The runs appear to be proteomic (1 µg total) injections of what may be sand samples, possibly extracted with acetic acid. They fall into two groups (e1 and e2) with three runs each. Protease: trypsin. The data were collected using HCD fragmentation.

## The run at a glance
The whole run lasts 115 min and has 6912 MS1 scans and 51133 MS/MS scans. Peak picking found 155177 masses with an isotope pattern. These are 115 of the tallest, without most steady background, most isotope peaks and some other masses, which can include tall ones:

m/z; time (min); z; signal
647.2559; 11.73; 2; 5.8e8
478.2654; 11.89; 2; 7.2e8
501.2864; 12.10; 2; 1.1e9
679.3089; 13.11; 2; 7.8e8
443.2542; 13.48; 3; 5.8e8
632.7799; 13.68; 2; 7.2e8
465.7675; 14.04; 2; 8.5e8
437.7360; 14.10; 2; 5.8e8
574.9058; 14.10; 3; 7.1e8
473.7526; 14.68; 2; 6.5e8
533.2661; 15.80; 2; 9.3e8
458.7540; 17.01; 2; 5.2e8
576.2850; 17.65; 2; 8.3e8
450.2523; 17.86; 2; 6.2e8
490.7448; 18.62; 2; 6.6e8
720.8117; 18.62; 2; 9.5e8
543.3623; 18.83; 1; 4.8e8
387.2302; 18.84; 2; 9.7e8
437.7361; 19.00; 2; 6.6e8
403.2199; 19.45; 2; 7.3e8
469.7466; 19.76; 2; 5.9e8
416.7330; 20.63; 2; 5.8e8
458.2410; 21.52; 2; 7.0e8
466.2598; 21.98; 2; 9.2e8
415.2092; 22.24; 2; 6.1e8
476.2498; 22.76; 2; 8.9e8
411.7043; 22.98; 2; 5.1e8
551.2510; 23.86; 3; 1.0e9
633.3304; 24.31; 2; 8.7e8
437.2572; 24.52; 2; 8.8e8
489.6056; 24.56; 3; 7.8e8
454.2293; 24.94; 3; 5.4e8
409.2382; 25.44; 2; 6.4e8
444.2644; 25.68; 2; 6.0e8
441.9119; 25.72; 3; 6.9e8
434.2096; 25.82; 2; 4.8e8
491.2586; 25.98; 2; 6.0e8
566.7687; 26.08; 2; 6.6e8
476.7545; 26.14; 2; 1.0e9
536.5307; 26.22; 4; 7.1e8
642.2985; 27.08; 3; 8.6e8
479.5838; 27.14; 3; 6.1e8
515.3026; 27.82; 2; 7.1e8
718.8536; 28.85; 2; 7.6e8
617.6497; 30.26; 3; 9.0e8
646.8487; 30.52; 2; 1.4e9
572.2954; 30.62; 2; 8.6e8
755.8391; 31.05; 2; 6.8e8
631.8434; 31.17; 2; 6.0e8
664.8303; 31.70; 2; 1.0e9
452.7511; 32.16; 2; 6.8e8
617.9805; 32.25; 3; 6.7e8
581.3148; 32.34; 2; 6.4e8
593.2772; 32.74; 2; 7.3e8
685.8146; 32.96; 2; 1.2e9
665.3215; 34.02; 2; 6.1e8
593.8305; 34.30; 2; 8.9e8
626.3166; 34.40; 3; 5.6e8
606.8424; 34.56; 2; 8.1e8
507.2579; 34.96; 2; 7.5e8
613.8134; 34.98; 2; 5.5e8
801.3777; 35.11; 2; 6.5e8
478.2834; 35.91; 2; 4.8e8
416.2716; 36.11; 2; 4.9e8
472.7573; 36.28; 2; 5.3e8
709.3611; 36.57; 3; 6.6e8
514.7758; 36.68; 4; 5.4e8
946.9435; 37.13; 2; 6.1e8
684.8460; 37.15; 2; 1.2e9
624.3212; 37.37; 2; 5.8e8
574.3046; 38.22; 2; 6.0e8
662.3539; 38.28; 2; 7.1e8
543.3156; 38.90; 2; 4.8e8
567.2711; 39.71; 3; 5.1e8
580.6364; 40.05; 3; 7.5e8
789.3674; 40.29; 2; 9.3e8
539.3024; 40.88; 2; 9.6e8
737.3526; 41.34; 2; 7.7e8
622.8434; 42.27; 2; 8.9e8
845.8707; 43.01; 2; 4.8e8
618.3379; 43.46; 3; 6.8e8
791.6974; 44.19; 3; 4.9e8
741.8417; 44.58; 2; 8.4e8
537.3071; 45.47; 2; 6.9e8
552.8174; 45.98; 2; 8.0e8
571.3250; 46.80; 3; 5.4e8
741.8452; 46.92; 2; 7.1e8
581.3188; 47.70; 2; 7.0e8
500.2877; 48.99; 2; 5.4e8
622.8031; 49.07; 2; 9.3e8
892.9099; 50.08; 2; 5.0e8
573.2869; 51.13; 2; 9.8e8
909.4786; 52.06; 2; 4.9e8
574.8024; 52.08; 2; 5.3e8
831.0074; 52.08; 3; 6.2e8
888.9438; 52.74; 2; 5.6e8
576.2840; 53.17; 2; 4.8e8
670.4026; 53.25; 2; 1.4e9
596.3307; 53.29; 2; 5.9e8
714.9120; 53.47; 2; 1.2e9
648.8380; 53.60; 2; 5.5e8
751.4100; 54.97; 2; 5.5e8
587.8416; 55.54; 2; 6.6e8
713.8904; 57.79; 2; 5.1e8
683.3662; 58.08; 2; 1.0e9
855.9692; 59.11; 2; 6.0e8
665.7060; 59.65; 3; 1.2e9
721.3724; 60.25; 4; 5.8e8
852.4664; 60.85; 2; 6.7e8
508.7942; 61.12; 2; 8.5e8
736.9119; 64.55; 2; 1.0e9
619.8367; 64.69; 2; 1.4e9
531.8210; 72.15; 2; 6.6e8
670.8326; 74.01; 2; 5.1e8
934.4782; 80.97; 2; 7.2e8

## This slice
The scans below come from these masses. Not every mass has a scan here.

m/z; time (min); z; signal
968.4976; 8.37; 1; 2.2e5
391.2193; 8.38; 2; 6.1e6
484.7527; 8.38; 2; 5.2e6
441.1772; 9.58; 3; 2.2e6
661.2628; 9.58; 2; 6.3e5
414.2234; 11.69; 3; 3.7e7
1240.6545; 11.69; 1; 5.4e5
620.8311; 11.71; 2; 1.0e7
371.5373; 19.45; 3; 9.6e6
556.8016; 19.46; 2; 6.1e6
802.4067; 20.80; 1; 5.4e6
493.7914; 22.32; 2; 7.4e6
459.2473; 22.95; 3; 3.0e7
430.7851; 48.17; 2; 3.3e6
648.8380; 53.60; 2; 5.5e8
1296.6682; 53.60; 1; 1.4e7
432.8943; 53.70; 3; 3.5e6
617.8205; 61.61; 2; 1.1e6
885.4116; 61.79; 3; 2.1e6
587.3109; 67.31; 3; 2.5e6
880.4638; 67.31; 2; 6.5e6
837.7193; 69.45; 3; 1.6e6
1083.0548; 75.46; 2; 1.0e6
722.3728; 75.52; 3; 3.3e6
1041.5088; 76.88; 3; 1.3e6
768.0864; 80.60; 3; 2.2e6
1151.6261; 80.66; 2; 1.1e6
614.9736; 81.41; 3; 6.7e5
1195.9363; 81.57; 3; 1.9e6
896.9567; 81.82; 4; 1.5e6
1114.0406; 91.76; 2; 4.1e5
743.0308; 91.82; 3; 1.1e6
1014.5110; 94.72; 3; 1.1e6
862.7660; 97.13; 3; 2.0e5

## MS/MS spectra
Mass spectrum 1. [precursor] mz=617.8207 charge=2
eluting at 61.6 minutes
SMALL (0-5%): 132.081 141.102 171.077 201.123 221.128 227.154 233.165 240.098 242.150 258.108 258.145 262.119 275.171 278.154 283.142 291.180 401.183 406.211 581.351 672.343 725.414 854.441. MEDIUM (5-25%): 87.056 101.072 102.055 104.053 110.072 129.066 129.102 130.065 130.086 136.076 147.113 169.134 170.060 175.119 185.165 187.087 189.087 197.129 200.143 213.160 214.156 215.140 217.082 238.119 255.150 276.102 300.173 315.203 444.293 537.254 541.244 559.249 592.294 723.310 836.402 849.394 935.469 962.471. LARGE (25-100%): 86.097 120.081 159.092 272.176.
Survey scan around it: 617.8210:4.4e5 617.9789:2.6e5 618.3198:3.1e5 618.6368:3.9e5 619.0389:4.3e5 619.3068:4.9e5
Labelled peaks:
* 86.097 = imm(L/I)
* 101.072 = imm(Q)
* 104.053 = imm(M)
* 129.102 = y1-H2O
* 130.086 = y1-NH3
* 147.113 = y1
* 159.092 = imm(W)
* 272.176 = a2
* 278.154 = y2
* 300.173 = b2
* 406.211 = y3
* 537.254 = y4
* 836.402 = y7
* 935.469 = y8
Peptide call: WIVLADMQMK - 99%

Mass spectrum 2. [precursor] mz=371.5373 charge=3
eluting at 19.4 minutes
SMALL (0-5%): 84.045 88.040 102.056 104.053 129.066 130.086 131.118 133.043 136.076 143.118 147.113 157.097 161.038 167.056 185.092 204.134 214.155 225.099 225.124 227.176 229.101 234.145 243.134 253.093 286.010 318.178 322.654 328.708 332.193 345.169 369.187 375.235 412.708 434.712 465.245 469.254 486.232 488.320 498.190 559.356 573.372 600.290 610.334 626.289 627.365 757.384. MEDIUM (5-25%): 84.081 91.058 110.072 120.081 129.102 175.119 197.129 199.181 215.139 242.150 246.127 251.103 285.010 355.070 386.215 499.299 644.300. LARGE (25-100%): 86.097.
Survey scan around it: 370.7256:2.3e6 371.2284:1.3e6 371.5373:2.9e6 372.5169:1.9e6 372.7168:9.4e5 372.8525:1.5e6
Labelled peaks:
* 84.045 = imm(E-H2O)
* 84.081 = imm(K-NH3)
* 86.097 = imm(L/I)
* 88.040 = imm(D)
* 102.056 = imm(E)
* 110.072 = imm(H)
* 129.102 = y1-H2O
* 130.086 = y1-NH3
* 147.113 = y1
* 199.181 = a2
* 215.139 = IE-CO internal
* 225.099 = HS internal
* 225.124 = IE-H2O internal
* 227.176 = b2
* 234.145 = y2
* 243.134 = IE internal
* 253.093 = DH internal
* 322.654 = y6^2
* 434.712 = y8-H2O^2
* 486.232 = y4
* 626.289 = y6-H2O
* 627.365 = b6
* 644.300 = y6
* 757.384 = y7
Peptide call: LIEIGTDHSK - 99%

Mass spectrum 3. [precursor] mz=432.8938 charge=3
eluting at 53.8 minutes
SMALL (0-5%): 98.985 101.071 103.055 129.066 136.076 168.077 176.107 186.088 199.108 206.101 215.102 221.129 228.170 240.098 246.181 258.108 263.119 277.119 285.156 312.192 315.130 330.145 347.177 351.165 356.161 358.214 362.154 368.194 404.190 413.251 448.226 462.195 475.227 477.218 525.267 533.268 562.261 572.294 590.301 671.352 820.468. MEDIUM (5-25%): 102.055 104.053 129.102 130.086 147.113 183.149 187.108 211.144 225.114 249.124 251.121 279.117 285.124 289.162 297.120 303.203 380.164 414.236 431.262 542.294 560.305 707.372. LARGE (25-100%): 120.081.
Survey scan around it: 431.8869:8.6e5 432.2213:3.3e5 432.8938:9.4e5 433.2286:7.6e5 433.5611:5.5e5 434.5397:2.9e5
Labelled peaks:
* 101.071 = imm(Q)
* 102.055 = imm(E)
* 104.053 = imm(M)
* 120.081 = imm(F)
* 129.102 = y1-H2O
* 130.086 = y1-NH3
* 147.113 = y1
* 183.149 = PL-CO internal
* 186.088 = QG internal
* 199.108 = TP internal
* 211.144 = PL internal
* 221.129 = FT-CO internal
* 228.170 = y2-H2O
* 240.098 = EQ-H2O internal
* 246.181 = y2
* 249.124 = FT internal
* 251.121 = a2
* 258.108 = EQ internal
* 277.119 = FE internal
* 279.117 = b2
* 285.156 = QGV internal
* 297.120 = EQG-H2O internal
* 303.203 = y3
* 312.192 = TPL internal
* 315.130 = EQG internal
* 358.214 = PLF internal
* 362.154 = b3-H2O
* 380.164 = b3
* 413.251 = y4-H2O
* 414.236 = y4-NH3
* 431.262 = y4
* 477.218 = b4
* 542.294 = y5-H2O
* 560.305 = y5
* 572.294 = b5-H2O
* 590.301 = b5
* 707.372 = y6
Peptide call: MFTPLFEQGVK - 99%

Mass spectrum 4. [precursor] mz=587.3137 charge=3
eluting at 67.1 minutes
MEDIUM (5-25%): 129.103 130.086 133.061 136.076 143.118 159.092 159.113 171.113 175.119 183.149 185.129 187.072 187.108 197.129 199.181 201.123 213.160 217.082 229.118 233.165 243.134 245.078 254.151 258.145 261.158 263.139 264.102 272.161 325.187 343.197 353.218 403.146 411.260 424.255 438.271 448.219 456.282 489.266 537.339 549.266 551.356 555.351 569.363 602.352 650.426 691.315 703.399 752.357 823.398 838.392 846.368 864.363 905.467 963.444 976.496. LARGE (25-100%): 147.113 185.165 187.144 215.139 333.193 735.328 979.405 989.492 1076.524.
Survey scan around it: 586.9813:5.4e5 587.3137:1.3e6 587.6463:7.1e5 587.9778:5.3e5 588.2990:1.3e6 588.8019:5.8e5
Labelled peaks:
* 129.103 = y1-H2O
* 130.086 = y1-NH3
* 147.113 = y1
* 159.092 = imm(W)
* 185.165 = a2
* 213.160 = b2
* 254.151 = LGT-H2O internal
* 272.161 = LGT internal
* 333.193 = y2
* 343.197 = GTLA internal
* 353.218 = b4-H2O
* 403.146 = GETD internal
* 448.219 = y3
* 537.339 = b6-H2O
* 549.266 = y4
* 555.351 = b6
* 650.426 = b7-H2O
* 735.328 = y6
* 846.368 = y7-H2O
* 864.363 = y7
* 979.405 = y8
Peptide call: VLGTLALIDEGETDWK - 90%

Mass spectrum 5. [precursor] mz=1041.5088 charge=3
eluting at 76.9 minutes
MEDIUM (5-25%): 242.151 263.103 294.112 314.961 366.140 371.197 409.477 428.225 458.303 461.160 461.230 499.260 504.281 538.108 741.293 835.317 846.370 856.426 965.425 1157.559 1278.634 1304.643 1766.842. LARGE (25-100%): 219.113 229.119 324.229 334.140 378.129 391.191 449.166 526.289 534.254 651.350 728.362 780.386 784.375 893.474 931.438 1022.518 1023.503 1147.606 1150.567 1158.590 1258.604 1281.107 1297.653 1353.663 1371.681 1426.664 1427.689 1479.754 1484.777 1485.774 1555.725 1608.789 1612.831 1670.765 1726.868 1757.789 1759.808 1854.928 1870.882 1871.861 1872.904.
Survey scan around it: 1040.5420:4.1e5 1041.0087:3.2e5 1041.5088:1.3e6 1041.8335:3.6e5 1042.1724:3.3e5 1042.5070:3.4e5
Labelled peaks:
* 219.113 = b2
* 334.140 = b3
* 371.197 = y3
* 378.129 = FDD internal
* 428.225 = y4
* 449.166 = b4
* 499.260 = y5
* 728.362 = y7
* 856.426 = y8
* 1157.559 = y11
* 1258.604 = y12
* 1353.663 = y13-H2O
* 1371.681 = y13
* 1484.777 = y14
* 1485.774 = y14 M+1
* 1612.831 = y15
* 1854.928 = y17
Peptide call: AFDDIGSTDDMVELQIITDSVQTQAGSHK at M+1 - 90%

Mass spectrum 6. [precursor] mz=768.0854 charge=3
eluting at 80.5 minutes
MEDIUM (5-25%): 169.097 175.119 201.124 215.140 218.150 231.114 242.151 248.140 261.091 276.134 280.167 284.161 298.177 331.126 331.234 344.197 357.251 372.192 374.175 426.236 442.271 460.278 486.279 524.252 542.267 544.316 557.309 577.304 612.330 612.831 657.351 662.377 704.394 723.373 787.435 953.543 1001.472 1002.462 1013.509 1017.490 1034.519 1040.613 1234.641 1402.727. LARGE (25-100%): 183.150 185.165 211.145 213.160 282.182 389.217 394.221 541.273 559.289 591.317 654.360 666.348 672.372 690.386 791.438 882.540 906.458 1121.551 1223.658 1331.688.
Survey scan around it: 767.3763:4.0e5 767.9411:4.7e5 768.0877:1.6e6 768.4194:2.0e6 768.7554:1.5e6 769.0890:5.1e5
Labelled peaks:
* 169.097 = AP internal
* 183.150 = LP-CO internal
* 201.124 = y2-NH3
* 211.145 = LP internal
* 215.140 = TL internal
* 218.150 = y2
* 248.140 = a2
* 261.091 = ME internal
* 276.134 = b2
* 280.167 = PLS-H2O internal
* 282.182 = PIA internal
* 298.177 = PLS internal
* 331.126 = SQD internal
* 331.234 = y3
* 372.192 = b3-NH3
* 374.175 = IME internal
* 389.217 = b3
* 426.236 = PLSQ internal
* 460.278 = y4
* 559.289 = b5-H2O
* 577.304 = b5
* 591.317 = y5
* 666.348 = y12^2
* 672.372 = b6-H2O
* 690.386 = b6
* 787.435 = b7
* 791.438 = y7
* 906.458 = y8
* 953.543 = b9-H2O
* 1017.490 = y9-NH3
* 1034.519 = y9
* 1121.551 = y10
* 1234.641 = y11
* 1331.688 = y12
* 1402.727 = y13
Peptide call: QFISTLPIAPLSQDSIMELAK - 99%

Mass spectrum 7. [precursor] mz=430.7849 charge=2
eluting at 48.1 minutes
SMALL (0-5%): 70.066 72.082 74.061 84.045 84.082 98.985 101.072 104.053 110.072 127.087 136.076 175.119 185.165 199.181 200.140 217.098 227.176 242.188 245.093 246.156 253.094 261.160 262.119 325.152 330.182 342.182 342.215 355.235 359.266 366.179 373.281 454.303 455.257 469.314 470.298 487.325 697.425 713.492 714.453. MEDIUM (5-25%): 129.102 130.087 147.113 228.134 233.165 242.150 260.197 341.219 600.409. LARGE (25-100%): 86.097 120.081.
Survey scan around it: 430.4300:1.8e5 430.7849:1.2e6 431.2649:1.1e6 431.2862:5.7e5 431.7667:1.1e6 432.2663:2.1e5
Labelled peaks:
* 72.082 = imm(V)
* 84.045 = imm(Q-NH3)
* 84.082 = imm(K-NH3)
* 86.097 = imm(L/I)
* 101.072 = imm(Q)
* 120.081 = imm(F)
* 129.102 = y1-H2O
* 130.087 = y1-NH3
* 147.113 = y1
* 199.181 = LI-CO internal
* 200.140 = QV-CO internal
* 227.176 = LI internal
* 228.134 = QV internal
* 233.165 = a2
* 242.150 = IQ internal
* 242.188 = y2-H2O
* 260.197 = y2
* 261.160 = b2
* 341.219 = IQV internal
* 355.235 = LIQ internal
* 359.266 = y3
* 454.303 = LIQV internal
* 469.314 = y4-H2O
* 470.298 = y4-NH3
* 487.325 = y4
* 600.409 = y5
* 697.425 = b6-NH3
* 713.492 = y6
* 714.453 = b6
Peptide call: FLIQVIK - 50%; or FLLQVLK - 50%

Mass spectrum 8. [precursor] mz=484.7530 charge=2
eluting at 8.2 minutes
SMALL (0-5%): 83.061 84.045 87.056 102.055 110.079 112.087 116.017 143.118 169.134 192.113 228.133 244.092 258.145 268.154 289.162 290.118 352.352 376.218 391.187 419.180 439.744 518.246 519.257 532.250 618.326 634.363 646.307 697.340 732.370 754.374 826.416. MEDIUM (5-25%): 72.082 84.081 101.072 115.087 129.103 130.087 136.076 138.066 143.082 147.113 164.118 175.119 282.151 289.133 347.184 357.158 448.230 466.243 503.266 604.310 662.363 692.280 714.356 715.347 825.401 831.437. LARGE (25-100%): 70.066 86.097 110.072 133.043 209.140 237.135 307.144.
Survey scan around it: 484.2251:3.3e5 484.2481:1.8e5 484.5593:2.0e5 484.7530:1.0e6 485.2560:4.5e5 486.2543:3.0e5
Labelled peaks:
* 70.066 = imm(P)
* 72.082 = imm(V)
* 84.045 = imm(Q-NH3)
* 84.081 = imm(K-NH3)
* 101.072 = imm(Q)
* 110.072 = imm(H)
* 129.103 = y1-H2O
* 130.087 = y1-NH3
* 133.043 = imm(C(cam))
* 147.113 = y1
* 209.140 = a2
* 228.133 = VQ internal
* 237.135 = b2
* 282.151 = b5^2
* 289.133 = y2-H2O
* 290.118 = y2-NH3
* 307.144 = y2
* 347.184 = b3-H2O
* 357.158 = PVC[+57.0215] internal
* 448.230 = b4-H2O
* 466.243 = b4
* 503.266 = y4
* 604.310 = y5
* 634.363 = a6
* 662.363 = b6
* 714.356 = y6-H2O
* 715.347 = y6-NH3
* 732.370 = y6
* 831.437 = y7
Peptide call: HVQTPVC[+57.0215]K - 99%

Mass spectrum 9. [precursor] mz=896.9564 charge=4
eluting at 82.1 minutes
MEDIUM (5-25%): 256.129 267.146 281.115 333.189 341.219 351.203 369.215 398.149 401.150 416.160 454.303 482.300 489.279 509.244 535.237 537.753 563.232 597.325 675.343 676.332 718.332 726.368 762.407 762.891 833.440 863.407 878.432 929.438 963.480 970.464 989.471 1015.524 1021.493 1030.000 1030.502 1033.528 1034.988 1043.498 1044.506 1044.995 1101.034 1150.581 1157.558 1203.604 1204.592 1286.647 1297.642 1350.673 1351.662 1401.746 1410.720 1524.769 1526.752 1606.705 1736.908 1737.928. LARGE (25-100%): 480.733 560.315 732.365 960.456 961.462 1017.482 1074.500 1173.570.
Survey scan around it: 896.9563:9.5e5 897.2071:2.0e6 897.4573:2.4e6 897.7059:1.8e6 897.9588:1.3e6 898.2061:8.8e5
Labelled peaks:
* 256.129 = PAS internal
* 333.189 = y3
* 369.215 = IPAS internal
* 401.150 = PMGD internal
* 416.160 = PC[+57.0215]GT internal
* 480.733 = y10^2
* 482.300 = PASLL internal
* 489.279 = y5
* 509.244 = y11^2
* 537.753 = y12^2
* 560.315 = y6
* 563.232 = PC[+57.0215]GTF internal
* 597.325 = PASLLD internal
* 675.343 = y7
* 732.365 = y8
* 863.407 = y9
* 960.456 = y10
* 961.462 = y10 M+1
* 1017.482 = y11
* 1030.000 = y21-NH3^2
* 1030.502 = y21-NH3^2 M+1
* 1074.500 = y12
* 1173.570 = y13
* 1286.647 = y14
Peptide call: VIPASLLDESTVFHINPC[+57.0215]GTFIVGGPMGDAGVTGR - 90%

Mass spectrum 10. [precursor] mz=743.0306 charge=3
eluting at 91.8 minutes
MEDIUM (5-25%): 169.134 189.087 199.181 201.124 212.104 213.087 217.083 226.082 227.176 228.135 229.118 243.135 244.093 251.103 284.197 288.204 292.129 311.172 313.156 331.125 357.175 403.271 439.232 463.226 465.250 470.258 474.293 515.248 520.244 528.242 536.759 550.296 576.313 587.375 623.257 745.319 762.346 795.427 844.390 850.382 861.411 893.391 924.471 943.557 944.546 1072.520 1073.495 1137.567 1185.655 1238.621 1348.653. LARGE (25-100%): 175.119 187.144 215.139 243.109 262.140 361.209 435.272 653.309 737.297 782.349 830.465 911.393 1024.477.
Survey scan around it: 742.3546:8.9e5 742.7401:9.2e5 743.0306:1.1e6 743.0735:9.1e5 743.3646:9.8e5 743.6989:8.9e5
Labelled peaks:
* 175.119 = y1
* 187.144 = TL-CO internal
* 199.181 = LL-CO internal
* 201.124 = a2
* 215.139 = TL internal
* 227.176 = LL internal
* 228.135 = QV internal
* 229.118 = b2
* 243.109 = QN internal
* 243.135 = LE internal
* 288.204 = y2
* 292.129 = YQ internal
* 435.272 = y3
* 520.244 = b4
* 550.296 = y4
* 653.309 = y5
* 745.319 = b6-NH3
* 762.346 = b6
* 782.349 = y6
* 844.390 = b7-NH3
* 861.411 = b7
* 893.391 = y7-H2O
* 911.393 = y7
* 1024.477 = y8
* 1072.520 = b9-H2O
* 1073.495 = b9-NH3
* 1137.567 = y9
* 1238.621 = y10
* 1348.653 = y11-H2O
Peptide call: IDYQNQVQTLLEECDFIR - 99%

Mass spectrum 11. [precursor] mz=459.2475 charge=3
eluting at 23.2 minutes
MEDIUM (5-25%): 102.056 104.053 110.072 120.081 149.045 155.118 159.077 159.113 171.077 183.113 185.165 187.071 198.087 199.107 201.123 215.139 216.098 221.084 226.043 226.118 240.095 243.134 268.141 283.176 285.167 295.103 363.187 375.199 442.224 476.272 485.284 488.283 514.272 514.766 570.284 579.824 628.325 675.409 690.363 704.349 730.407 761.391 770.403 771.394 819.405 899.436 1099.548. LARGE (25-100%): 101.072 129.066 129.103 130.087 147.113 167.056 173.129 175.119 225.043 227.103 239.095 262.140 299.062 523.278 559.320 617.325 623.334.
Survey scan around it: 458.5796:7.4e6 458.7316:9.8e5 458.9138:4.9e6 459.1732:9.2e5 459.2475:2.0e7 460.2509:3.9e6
Labelled peaks:
* 101.072 = a2
* 104.053 = imm(M)
* 129.066 = b2
* 129.103 = y1-H2O
* 130.087 = y1-NH3
* 147.113 = y1
* 198.087 = b3-H2O
* 216.098 = b3
* 262.140 = y2
* 363.187 = y3
* 442.224 = RPGM internal
* 476.272 = y4
* 485.284 = SIQR internal
* 514.272 = y9-H2O^2
* 514.766 = y9-NH3^2
* 523.278 = y9^2
* 579.824 = y10^2
* 623.334 = y11^2
* 761.391 = y7
Peptide call: GASIQRPGMLTDK at M+2 - 99%

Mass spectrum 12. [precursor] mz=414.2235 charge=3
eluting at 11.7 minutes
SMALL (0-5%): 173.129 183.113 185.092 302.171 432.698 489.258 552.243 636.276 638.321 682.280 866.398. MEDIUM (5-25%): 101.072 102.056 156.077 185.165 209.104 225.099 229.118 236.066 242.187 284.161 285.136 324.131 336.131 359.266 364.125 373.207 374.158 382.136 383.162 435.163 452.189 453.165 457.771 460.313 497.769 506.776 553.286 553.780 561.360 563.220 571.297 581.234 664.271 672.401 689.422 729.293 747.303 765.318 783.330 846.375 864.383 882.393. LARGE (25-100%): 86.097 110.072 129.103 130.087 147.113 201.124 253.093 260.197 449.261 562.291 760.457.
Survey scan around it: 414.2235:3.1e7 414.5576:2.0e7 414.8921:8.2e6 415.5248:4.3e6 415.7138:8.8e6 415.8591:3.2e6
Labelled peaks:
* 86.097 = imm(L/I)
* 101.072 = imm(Q)
* 102.056 = imm(E)
* 110.072 = imm(H)
* 129.103 = y1-H2O
* 130.087 = y1-NH3
* 147.113 = y1
* 201.124 = a2
* 209.104 = HA internal
* 225.099 = DH-CO internal
* 229.118 = b2
* 242.187 = y2-H2O
* 253.093 = DH internal
* 260.197 = y2
* 284.161 = TTV-H2O internal
* 302.171 = TTV internal
* 324.131 = DHA internal
* 359.266 = y3
* 364.125 = EDH-H2O internal
* 382.136 = EDH internal
* 432.698 = b8-H2O^2
* 449.261 = y8^2
* 452.189 = DHAQ internal
* 460.313 = y4
* 497.769 = y9-H2O^2
* 506.776 = y9^2
* 552.243 = b5
* 561.360 = y5
* 562.291 = y10-H2O^2
* 571.297 = y10^2
* 689.422 = y6
* 760.457 = y7
* 864.383 = b8-H2O
* 882.393 = b8
Peptide call: VEDHAQTTVIK - 99%

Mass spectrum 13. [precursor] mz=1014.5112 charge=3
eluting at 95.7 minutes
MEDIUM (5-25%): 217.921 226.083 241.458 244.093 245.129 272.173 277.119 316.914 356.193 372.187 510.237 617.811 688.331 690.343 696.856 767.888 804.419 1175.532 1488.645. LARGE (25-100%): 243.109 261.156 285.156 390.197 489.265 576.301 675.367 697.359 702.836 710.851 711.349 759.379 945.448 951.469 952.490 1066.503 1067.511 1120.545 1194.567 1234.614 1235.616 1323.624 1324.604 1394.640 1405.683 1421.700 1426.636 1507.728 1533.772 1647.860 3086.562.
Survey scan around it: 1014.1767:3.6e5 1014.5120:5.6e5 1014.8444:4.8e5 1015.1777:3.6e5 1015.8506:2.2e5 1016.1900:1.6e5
Labelled peaks: no ion series assigned
Peptide call: unassigned
Several fragments fit a peptide of similar m/z: GNILNQHTLENWLLAEQDFEVSVENK (3+), giving y2 261.156, b3 285.156, y3 390.197, y4 489.265, y5 576.301, y6 675.367, y9 1066.503, y10 1194.567, b11 1234.614, y12 1394.640, y13 1507.728, b13 1533.772

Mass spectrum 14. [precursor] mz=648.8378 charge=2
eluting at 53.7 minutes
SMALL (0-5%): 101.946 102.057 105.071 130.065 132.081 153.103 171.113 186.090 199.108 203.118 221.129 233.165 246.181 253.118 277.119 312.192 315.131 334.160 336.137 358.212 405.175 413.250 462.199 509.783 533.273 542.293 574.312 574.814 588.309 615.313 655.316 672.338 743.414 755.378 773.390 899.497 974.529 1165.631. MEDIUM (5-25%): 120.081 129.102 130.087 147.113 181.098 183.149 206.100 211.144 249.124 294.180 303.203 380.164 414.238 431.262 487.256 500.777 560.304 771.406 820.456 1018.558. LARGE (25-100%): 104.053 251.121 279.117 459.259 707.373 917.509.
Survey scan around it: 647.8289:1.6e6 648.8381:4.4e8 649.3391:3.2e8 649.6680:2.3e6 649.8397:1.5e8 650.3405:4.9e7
The same neutral mass as scan 3, in a different charge state and at about the same time. Recurring here: scan 3's b2, b3, y1, y2, y3, y4, y5 and y6.
Labelled peaks:
* 104.053 = imm(M)
* 120.081 = imm(F)
* 129.102 = y1-H2O
* 130.087 = y1-NH3
* 147.113 = y1
* 171.113 = TP-CO internal
* 181.098 = TP-H2O internal
* 183.149 = PL-CO internal
* 199.108 = TP internal
* 211.144 = PL internal
* 221.129 = FT-CO internal
* 246.181 = y2
* 249.124 = FT internal
* 251.121 = a2
* 277.119 = FE internal
* 279.117 = b2
* 294.180 = TPL-H2O internal
* 303.203 = y3
* 312.192 = TPL internal
* 315.131 = EQG internal
* 358.212 = PLF internal
* 380.164 = b3
* 405.175 = FEQ internal
* 413.250 = y4-H2O
* 414.238 = y4-NH3
* 431.262 = y4
* 459.259 = y8^2
* 462.199 = FEQG internal
* 487.256 = PLFE internal
* 500.777 = y9-H2O^2
* 509.783 = y9^2
* 542.293 = y5-H2O
* 560.304 = y5
* 574.312 = y10-H2O^2
* 574.814 = y10-H2O^2 M+1
* 615.313 = PLFEQ internal
* 672.338 = PLFEQG internal
* 707.373 = y6
* 820.456 = y7
* 899.497 = y8-H2O
* 917.509 = y8
* 1018.558 = y9
* 1165.631 = y10
Peptide call: MFTPLFEQGVK - 99%

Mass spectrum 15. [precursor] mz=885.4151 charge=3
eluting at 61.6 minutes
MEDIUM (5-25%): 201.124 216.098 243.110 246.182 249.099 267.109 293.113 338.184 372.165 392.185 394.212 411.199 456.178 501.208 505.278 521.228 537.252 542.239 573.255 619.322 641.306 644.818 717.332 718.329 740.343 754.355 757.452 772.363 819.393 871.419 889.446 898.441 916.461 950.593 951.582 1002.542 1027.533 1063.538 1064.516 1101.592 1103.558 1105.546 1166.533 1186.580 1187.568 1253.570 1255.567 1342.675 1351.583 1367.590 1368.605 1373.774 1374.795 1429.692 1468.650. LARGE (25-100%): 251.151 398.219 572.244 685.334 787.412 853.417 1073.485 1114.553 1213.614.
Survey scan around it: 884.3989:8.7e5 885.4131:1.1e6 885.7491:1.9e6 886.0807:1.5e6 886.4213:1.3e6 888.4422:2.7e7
Labelled peaks:
* 201.124 = LS internal
* 216.098 = TN internal
* 243.110 = NQ internal
* 246.182 = y2
* 249.099 = HE-H2O internal
* 267.109 = HE internal
* 372.165 = b3
* 394.212 = y7^2
* 411.199 = PANQ internal
* 501.208 = b4
* 505.278 = y4
* 537.252 = b10^2
* 542.239 = PANQM internal
* 572.244 = b5
* 619.322 = y5
* 641.306 = PANQMV internal
* 685.334 = b6
* 754.355 = b7-H2O
* 772.363 = b7
* 787.412 = y7
* 853.417 = b8-H2O
* 871.419 = b8
* 898.441 = y8-H2O
* 916.461 = y8
* 1063.538 = y9
* 1073.485 = b10
* 1166.533 = y10
* 1186.580 = b11
* 1253.570 = y11
* 1367.590 = y12
* 1368.605 = y12 M+1
* 1468.650 = y13
Peptide call: AYHEALSVSDITNSCFEPANQMVK - 99%

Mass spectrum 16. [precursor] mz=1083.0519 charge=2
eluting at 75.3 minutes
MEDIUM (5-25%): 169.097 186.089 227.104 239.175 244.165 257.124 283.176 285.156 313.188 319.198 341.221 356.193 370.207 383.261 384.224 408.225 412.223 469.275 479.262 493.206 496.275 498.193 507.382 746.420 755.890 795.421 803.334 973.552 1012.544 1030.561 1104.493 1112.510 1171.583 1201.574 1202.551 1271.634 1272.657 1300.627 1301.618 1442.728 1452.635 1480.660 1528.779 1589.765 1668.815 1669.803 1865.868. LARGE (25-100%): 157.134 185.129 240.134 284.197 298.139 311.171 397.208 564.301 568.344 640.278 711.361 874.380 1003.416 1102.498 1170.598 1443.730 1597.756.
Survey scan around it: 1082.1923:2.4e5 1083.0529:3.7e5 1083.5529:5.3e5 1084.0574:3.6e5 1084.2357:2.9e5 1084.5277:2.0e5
Labelled peaks:
* 157.134 = a2
* 185.129 = b2
* 284.197 = b3
* 285.156 = VNA internal
* 298.139 = APE internal
* 313.188 = VVN internal
* 383.261 = b4
* 384.224 = VVNA internal
* 397.208 = PEAV internal
* 493.206 = y4
* 496.275 = PEAVV internal
* 568.344 = b6
* 640.278 = y5
* 803.334 = y6
* 874.380 = y7
* 1003.416 = y8
* 1102.498 = y9
* 1201.574 = y10
* 1300.627 = y11
* 1597.756 = y14
* 1668.815 = y15
Peptide call: AIVVNAPEAVVVEAYFAC[+57.0215]DK - 99%

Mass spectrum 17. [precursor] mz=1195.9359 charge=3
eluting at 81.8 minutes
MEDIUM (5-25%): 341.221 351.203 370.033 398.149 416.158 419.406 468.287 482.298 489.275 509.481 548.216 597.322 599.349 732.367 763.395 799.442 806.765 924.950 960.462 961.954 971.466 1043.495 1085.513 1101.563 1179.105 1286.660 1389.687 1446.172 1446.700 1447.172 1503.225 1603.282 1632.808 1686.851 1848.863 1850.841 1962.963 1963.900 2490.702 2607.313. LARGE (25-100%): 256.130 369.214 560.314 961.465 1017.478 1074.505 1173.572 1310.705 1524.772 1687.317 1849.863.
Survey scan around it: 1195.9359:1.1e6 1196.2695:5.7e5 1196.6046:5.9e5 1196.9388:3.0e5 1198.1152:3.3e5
Against scan 9, the neutral mass is about 0.99 Da heavier. Shared peaks include that scan's y5, y6, y8, y10, y11, y12, y13 and y14.
Labelled peaks:
* 256.130 = PAS internal
* 369.214 = IPAS internal
* 468.287 = b5
* 482.298 = PASLL internal
* 489.275 = y5
* 560.314 = y6
* 732.367 = y8
* 924.950 = y19^2
* 960.462 = y10
* 961.465 = y10 M+1
* 1017.478 = y11
* 1074.505 = y12
* 1173.572 = y13
* 1286.660 = y14
* 1503.225 = y29^2
* 1603.282 = y31^2
* 1687.317 = y33^2
* 1848.863 = y19
* 1849.863 = y19 M+1
* 1963.900 = y20
Peptide call: VIPASLLDESTVFHIN[+0.9840]PC[+57.0215]GTFIVGGPMGDAGVTGR - 75%; or VIPASLLDESTVFHINPC[+57.0215]GTFIVGGPMGDAGVTGR at M+1 - 5%

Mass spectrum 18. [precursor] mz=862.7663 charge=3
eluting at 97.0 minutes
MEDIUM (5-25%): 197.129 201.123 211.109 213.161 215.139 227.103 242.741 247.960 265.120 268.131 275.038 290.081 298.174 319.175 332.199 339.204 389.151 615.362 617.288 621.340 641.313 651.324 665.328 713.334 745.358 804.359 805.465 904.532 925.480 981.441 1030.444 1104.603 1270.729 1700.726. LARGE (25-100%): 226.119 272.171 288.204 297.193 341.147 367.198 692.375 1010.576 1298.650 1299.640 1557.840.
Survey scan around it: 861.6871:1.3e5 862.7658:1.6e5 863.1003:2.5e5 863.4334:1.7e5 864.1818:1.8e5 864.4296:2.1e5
Labelled peaks:
* 290.081 = b2
* 389.151 = b3
* 621.340 = y5
* 692.375 = y6
* 713.334 = b7
* 805.465 = y7
* 904.532 = y8
* 1104.603 = y10
* 1557.840 = y14
Peptide call: EC[+57.0215]VPAGVMGQPQDIAEVIAFLADR - 90%

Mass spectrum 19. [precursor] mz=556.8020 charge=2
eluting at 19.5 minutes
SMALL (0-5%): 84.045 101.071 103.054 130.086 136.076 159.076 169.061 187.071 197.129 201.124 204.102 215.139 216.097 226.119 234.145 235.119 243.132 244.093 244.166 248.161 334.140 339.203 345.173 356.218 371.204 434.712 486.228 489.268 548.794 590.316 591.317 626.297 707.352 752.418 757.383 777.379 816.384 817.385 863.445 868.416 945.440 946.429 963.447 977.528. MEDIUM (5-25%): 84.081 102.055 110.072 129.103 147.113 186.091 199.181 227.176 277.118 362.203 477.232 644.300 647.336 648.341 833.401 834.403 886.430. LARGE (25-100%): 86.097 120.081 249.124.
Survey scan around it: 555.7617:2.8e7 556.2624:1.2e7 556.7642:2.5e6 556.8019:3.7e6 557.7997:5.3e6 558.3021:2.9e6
The same neutral mass as scan 2, in a different charge state and at about the same time. The peaks in common include that scan's b2, y1, y2, y4, y6 and y7.
Labelled peaks:
* 84.045 = imm(E-H2O)
* 84.081 = imm(K-NH3)
* 86.097 = imm(L/I)
* 102.055 = imm(E)
* 110.072 = imm(H)
* 129.103 = y1-H2O
* 130.086 = y1-NH3
* 147.113 = y1
* 199.181 = a2
* 227.176 = b2
* 234.145 = y2
* 356.218 = b3
* 371.204 = y3
* 434.712 = y8-H2O^2
* 486.228 = y4
* 644.300 = y6
* 757.383 = y7
* 868.416 = y8-H2O
* 886.430 = y8
Peptide call: LIEIGTDHSK - 99%
Likely also present: FEGEGLDNTK (2+), giving y2 248.161, b2 277.118, b3 334.140, y3 362.203, y4 477.232, y5 590.316, y6 647.336, y8 833.401

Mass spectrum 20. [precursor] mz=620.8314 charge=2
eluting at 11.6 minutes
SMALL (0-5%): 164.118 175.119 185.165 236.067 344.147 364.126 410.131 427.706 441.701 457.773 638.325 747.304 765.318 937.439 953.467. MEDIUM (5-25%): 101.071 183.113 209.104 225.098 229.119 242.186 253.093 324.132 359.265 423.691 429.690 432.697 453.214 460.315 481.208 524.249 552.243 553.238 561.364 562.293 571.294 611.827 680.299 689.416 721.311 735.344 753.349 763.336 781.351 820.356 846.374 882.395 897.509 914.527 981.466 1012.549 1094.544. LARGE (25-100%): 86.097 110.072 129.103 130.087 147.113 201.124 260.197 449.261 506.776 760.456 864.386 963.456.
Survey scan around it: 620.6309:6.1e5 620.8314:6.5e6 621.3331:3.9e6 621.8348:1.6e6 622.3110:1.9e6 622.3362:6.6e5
The same neutral mass as scan 12, at another charge and at about the same time. The peaks in common include that scan's y3, y4, y5, y6, y7, y8^2, y9^2 and y10^2.
Labelled peaks:
* 86.097 = imm(L/I)
* 101.071 = imm(Q)
* 110.072 = imm(H)
* 129.103 = y1-H2O
* 130.087 = y1-NH3
* 147.113 = y1
* 201.124 = a2
* 209.104 = HA internal
* 225.098 = DH-CO internal
* 229.119 = b2
* 242.186 = y2-H2O
* 253.093 = DH internal
* 260.197 = y2
* 324.132 = DHA internal
* 344.147 = b3
* 359.265 = y3
* 432.697 = b8-H2O^2
* 441.701 = b8^2
* 449.261 = y8^2
* 460.315 = y4
* 481.208 = b4
* 506.776 = y9^2
* 524.249 = a5
* 552.243 = b5
* 561.364 = y5
* 562.293 = y10-H2O^2
* 571.294 = y10^2
* 611.827 = parent-H2O^2
* 680.299 = b6
* 689.416 = y6
* 753.349 = a7
* 760.456 = y7
* 763.336 = b7-H2O
* 781.351 = b7
* 864.386 = b8-H2O
* 882.395 = b8
* 897.509 = y8
* 953.467 = a9
* 963.456 = b9-H2O
* 981.466 = b9
* 1012.549 = y9
* 1094.544 = b10
Peptide call: VEDHAQTTVIK - 99%

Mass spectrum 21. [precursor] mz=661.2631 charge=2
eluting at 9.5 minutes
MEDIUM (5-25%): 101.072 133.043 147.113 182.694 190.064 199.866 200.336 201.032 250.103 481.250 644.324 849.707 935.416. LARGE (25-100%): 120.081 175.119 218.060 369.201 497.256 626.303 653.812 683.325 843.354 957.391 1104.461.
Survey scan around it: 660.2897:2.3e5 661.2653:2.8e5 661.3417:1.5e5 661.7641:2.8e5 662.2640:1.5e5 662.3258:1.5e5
Labelled peaks:
* 101.072 = imm(Q)
* 120.081 = imm(F)
* 133.043 = imm(C(cam))
* 175.119 = y1
* 190.064 = a2
* 218.060 = b2
* 369.201 = y3
* 497.256 = y4
* 626.303 = y5
* 683.325 = y6
* 843.354 = y7
* 957.391 = y8
* 1104.461 = y9
Peptide call: GC[+57.0215]FNC[+57.0215]GEQGHR - 99%

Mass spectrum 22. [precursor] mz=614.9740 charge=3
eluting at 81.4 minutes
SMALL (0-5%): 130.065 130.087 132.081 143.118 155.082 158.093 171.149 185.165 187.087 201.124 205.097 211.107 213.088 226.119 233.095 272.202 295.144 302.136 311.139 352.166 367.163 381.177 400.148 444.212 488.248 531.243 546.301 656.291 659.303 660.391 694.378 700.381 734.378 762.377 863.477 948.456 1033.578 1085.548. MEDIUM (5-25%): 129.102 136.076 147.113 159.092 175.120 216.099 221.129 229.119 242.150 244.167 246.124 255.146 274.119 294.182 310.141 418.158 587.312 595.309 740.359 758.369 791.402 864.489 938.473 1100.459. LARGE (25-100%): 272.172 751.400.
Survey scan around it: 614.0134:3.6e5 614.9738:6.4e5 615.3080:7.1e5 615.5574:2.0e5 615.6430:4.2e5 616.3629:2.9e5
Labelled peaks:
* 158.093 = y1-NH3
* 175.120 = y1
* 201.124 = VT internal
* 205.097 = FG internal
* 213.088 = DP internal
* 216.099 = b2
* 229.119 = DI internal
* 242.150 = IQ internal
* 255.146 = y2-NH3
* 272.172 = y2
* 295.144 = FF internal
* 352.166 = FFG internal
* 400.148 = b4-H2O
* 418.158 = b4
* 444.212 = QSDI internal
* 488.248 = y4
* 531.243 = b5
* 587.312 = y5
* 659.303 = b6
* 734.378 = y6
* 740.359 = b7-H2O
* 758.369 = b7
* 762.377 = y13-NH3^2
* 791.402 = y7
* 938.473 = y8
* 1085.548 = y9
Peptide call: SQSDIQVFFGFVTDPR - 99%

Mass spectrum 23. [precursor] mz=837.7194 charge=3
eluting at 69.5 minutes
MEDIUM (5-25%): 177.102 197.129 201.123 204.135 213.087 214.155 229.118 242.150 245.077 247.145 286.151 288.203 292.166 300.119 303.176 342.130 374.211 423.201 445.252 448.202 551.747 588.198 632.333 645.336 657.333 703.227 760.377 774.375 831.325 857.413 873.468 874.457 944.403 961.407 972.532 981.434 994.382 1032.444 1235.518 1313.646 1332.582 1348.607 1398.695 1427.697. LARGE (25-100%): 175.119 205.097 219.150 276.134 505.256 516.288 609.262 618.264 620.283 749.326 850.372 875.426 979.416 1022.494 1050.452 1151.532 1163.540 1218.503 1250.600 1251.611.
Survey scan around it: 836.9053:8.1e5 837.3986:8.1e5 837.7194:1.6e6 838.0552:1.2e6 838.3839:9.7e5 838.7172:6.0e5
Labelled peaks:
* 175.119 = y1
* 201.123 = DL-CO internal
* 213.087 = PD internal
* 214.155 = a2
* 229.118 = DL internal
* 242.150 = b2
* 245.077 = DE internal
* 286.151 = y2-NH3
* 292.166 = YK internal
* 303.176 = y2
* 342.130 = PDE internal
* 374.211 = y3
* 505.256 = y4
* 551.747 = b9-H2O^2
* 588.198 = PDEMD internal
* 609.262 = b10-H2O^2
* 618.264 = b10^2
* 620.283 = y5
* 703.227 = PDEMDD internal
* 749.326 = y6
* 850.372 = y7
* 857.413 = b7-NH3
* 961.407 = y8-H2O
* 979.416 = y8
* 1032.444 = y9-H2O
* 1050.452 = y9
* 1163.540 = y10
* 1218.503 = b10-NH3
* 1235.518 = b10
* 1348.607 = b11
Peptide call: QLYKPDEMDDLLAETEDMAQR - 99%

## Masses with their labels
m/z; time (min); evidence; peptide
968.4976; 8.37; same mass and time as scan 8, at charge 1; HVQTPVC[+57.0215]K
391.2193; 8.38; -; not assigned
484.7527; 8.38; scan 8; HVQTPVC[+57.0215]K
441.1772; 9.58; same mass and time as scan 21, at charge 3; GC[+57.0215]FNC[+57.0215]GEQGHR
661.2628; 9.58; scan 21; GC[+57.0215]FNC[+57.0215]GEQGHR
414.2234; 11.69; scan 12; VEDHAQTTVIK
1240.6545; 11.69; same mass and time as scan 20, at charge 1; VEDHAQTTVIK
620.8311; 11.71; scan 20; VEDHAQTTVIK
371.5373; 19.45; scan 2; LIEIGTDHSK
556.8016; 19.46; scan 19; LIEIGTDHSK
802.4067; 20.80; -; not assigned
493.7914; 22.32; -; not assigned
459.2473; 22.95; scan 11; GASIQRPGMLTDK at M+2
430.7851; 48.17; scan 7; FLIQVIK (I or L uncertain)
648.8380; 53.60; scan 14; MFTPLFEQGVK
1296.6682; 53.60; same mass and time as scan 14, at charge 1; MFTPLFEQGVK
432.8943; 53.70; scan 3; MFTPLFEQGVK
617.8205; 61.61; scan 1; WIVLADMQMK
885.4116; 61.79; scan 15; AYHEALSVSDITNSCFEPANQMVK
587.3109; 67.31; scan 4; VLGTLALIDEGETDWK
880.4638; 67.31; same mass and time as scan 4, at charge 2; VLGTLALIDEGETDWK
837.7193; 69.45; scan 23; QLYKPDEMDDLLAETEDMAQR
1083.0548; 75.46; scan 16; AIVVNAPEAVVVEAYFAC[+57.0215]DK
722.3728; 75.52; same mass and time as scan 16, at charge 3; AIVVNAPEAVVVEAYFAC[+57.0215]DK
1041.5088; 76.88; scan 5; AFDDIGSTDDMVELQIITDSVQTQAGSHK at M+1
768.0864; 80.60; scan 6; QFISTLPIAPLSQDSIMELAK
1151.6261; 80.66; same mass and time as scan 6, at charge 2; QFISTLPIAPLSQDSIMELAK
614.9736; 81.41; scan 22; SQSDIQVFFGFVTDPR
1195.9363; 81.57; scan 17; VIPASLLDESTVFHIN[+0.9840]PC[+57.0215]GTFIVGGPMGDAGVTGR (uncertain)
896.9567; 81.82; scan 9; VIPASLLDESTVFHINPC[+57.0215]GTFIVGGPMGDAGVTGR
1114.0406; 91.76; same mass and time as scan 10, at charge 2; IDYQNQVQTLLEECDFIR
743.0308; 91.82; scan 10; IDYQNQVQTLLEECDFIR
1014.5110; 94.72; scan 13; not assigned
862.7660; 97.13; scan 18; EC[+57.0215]VPAGVMGQPQDIAEVIAFLADR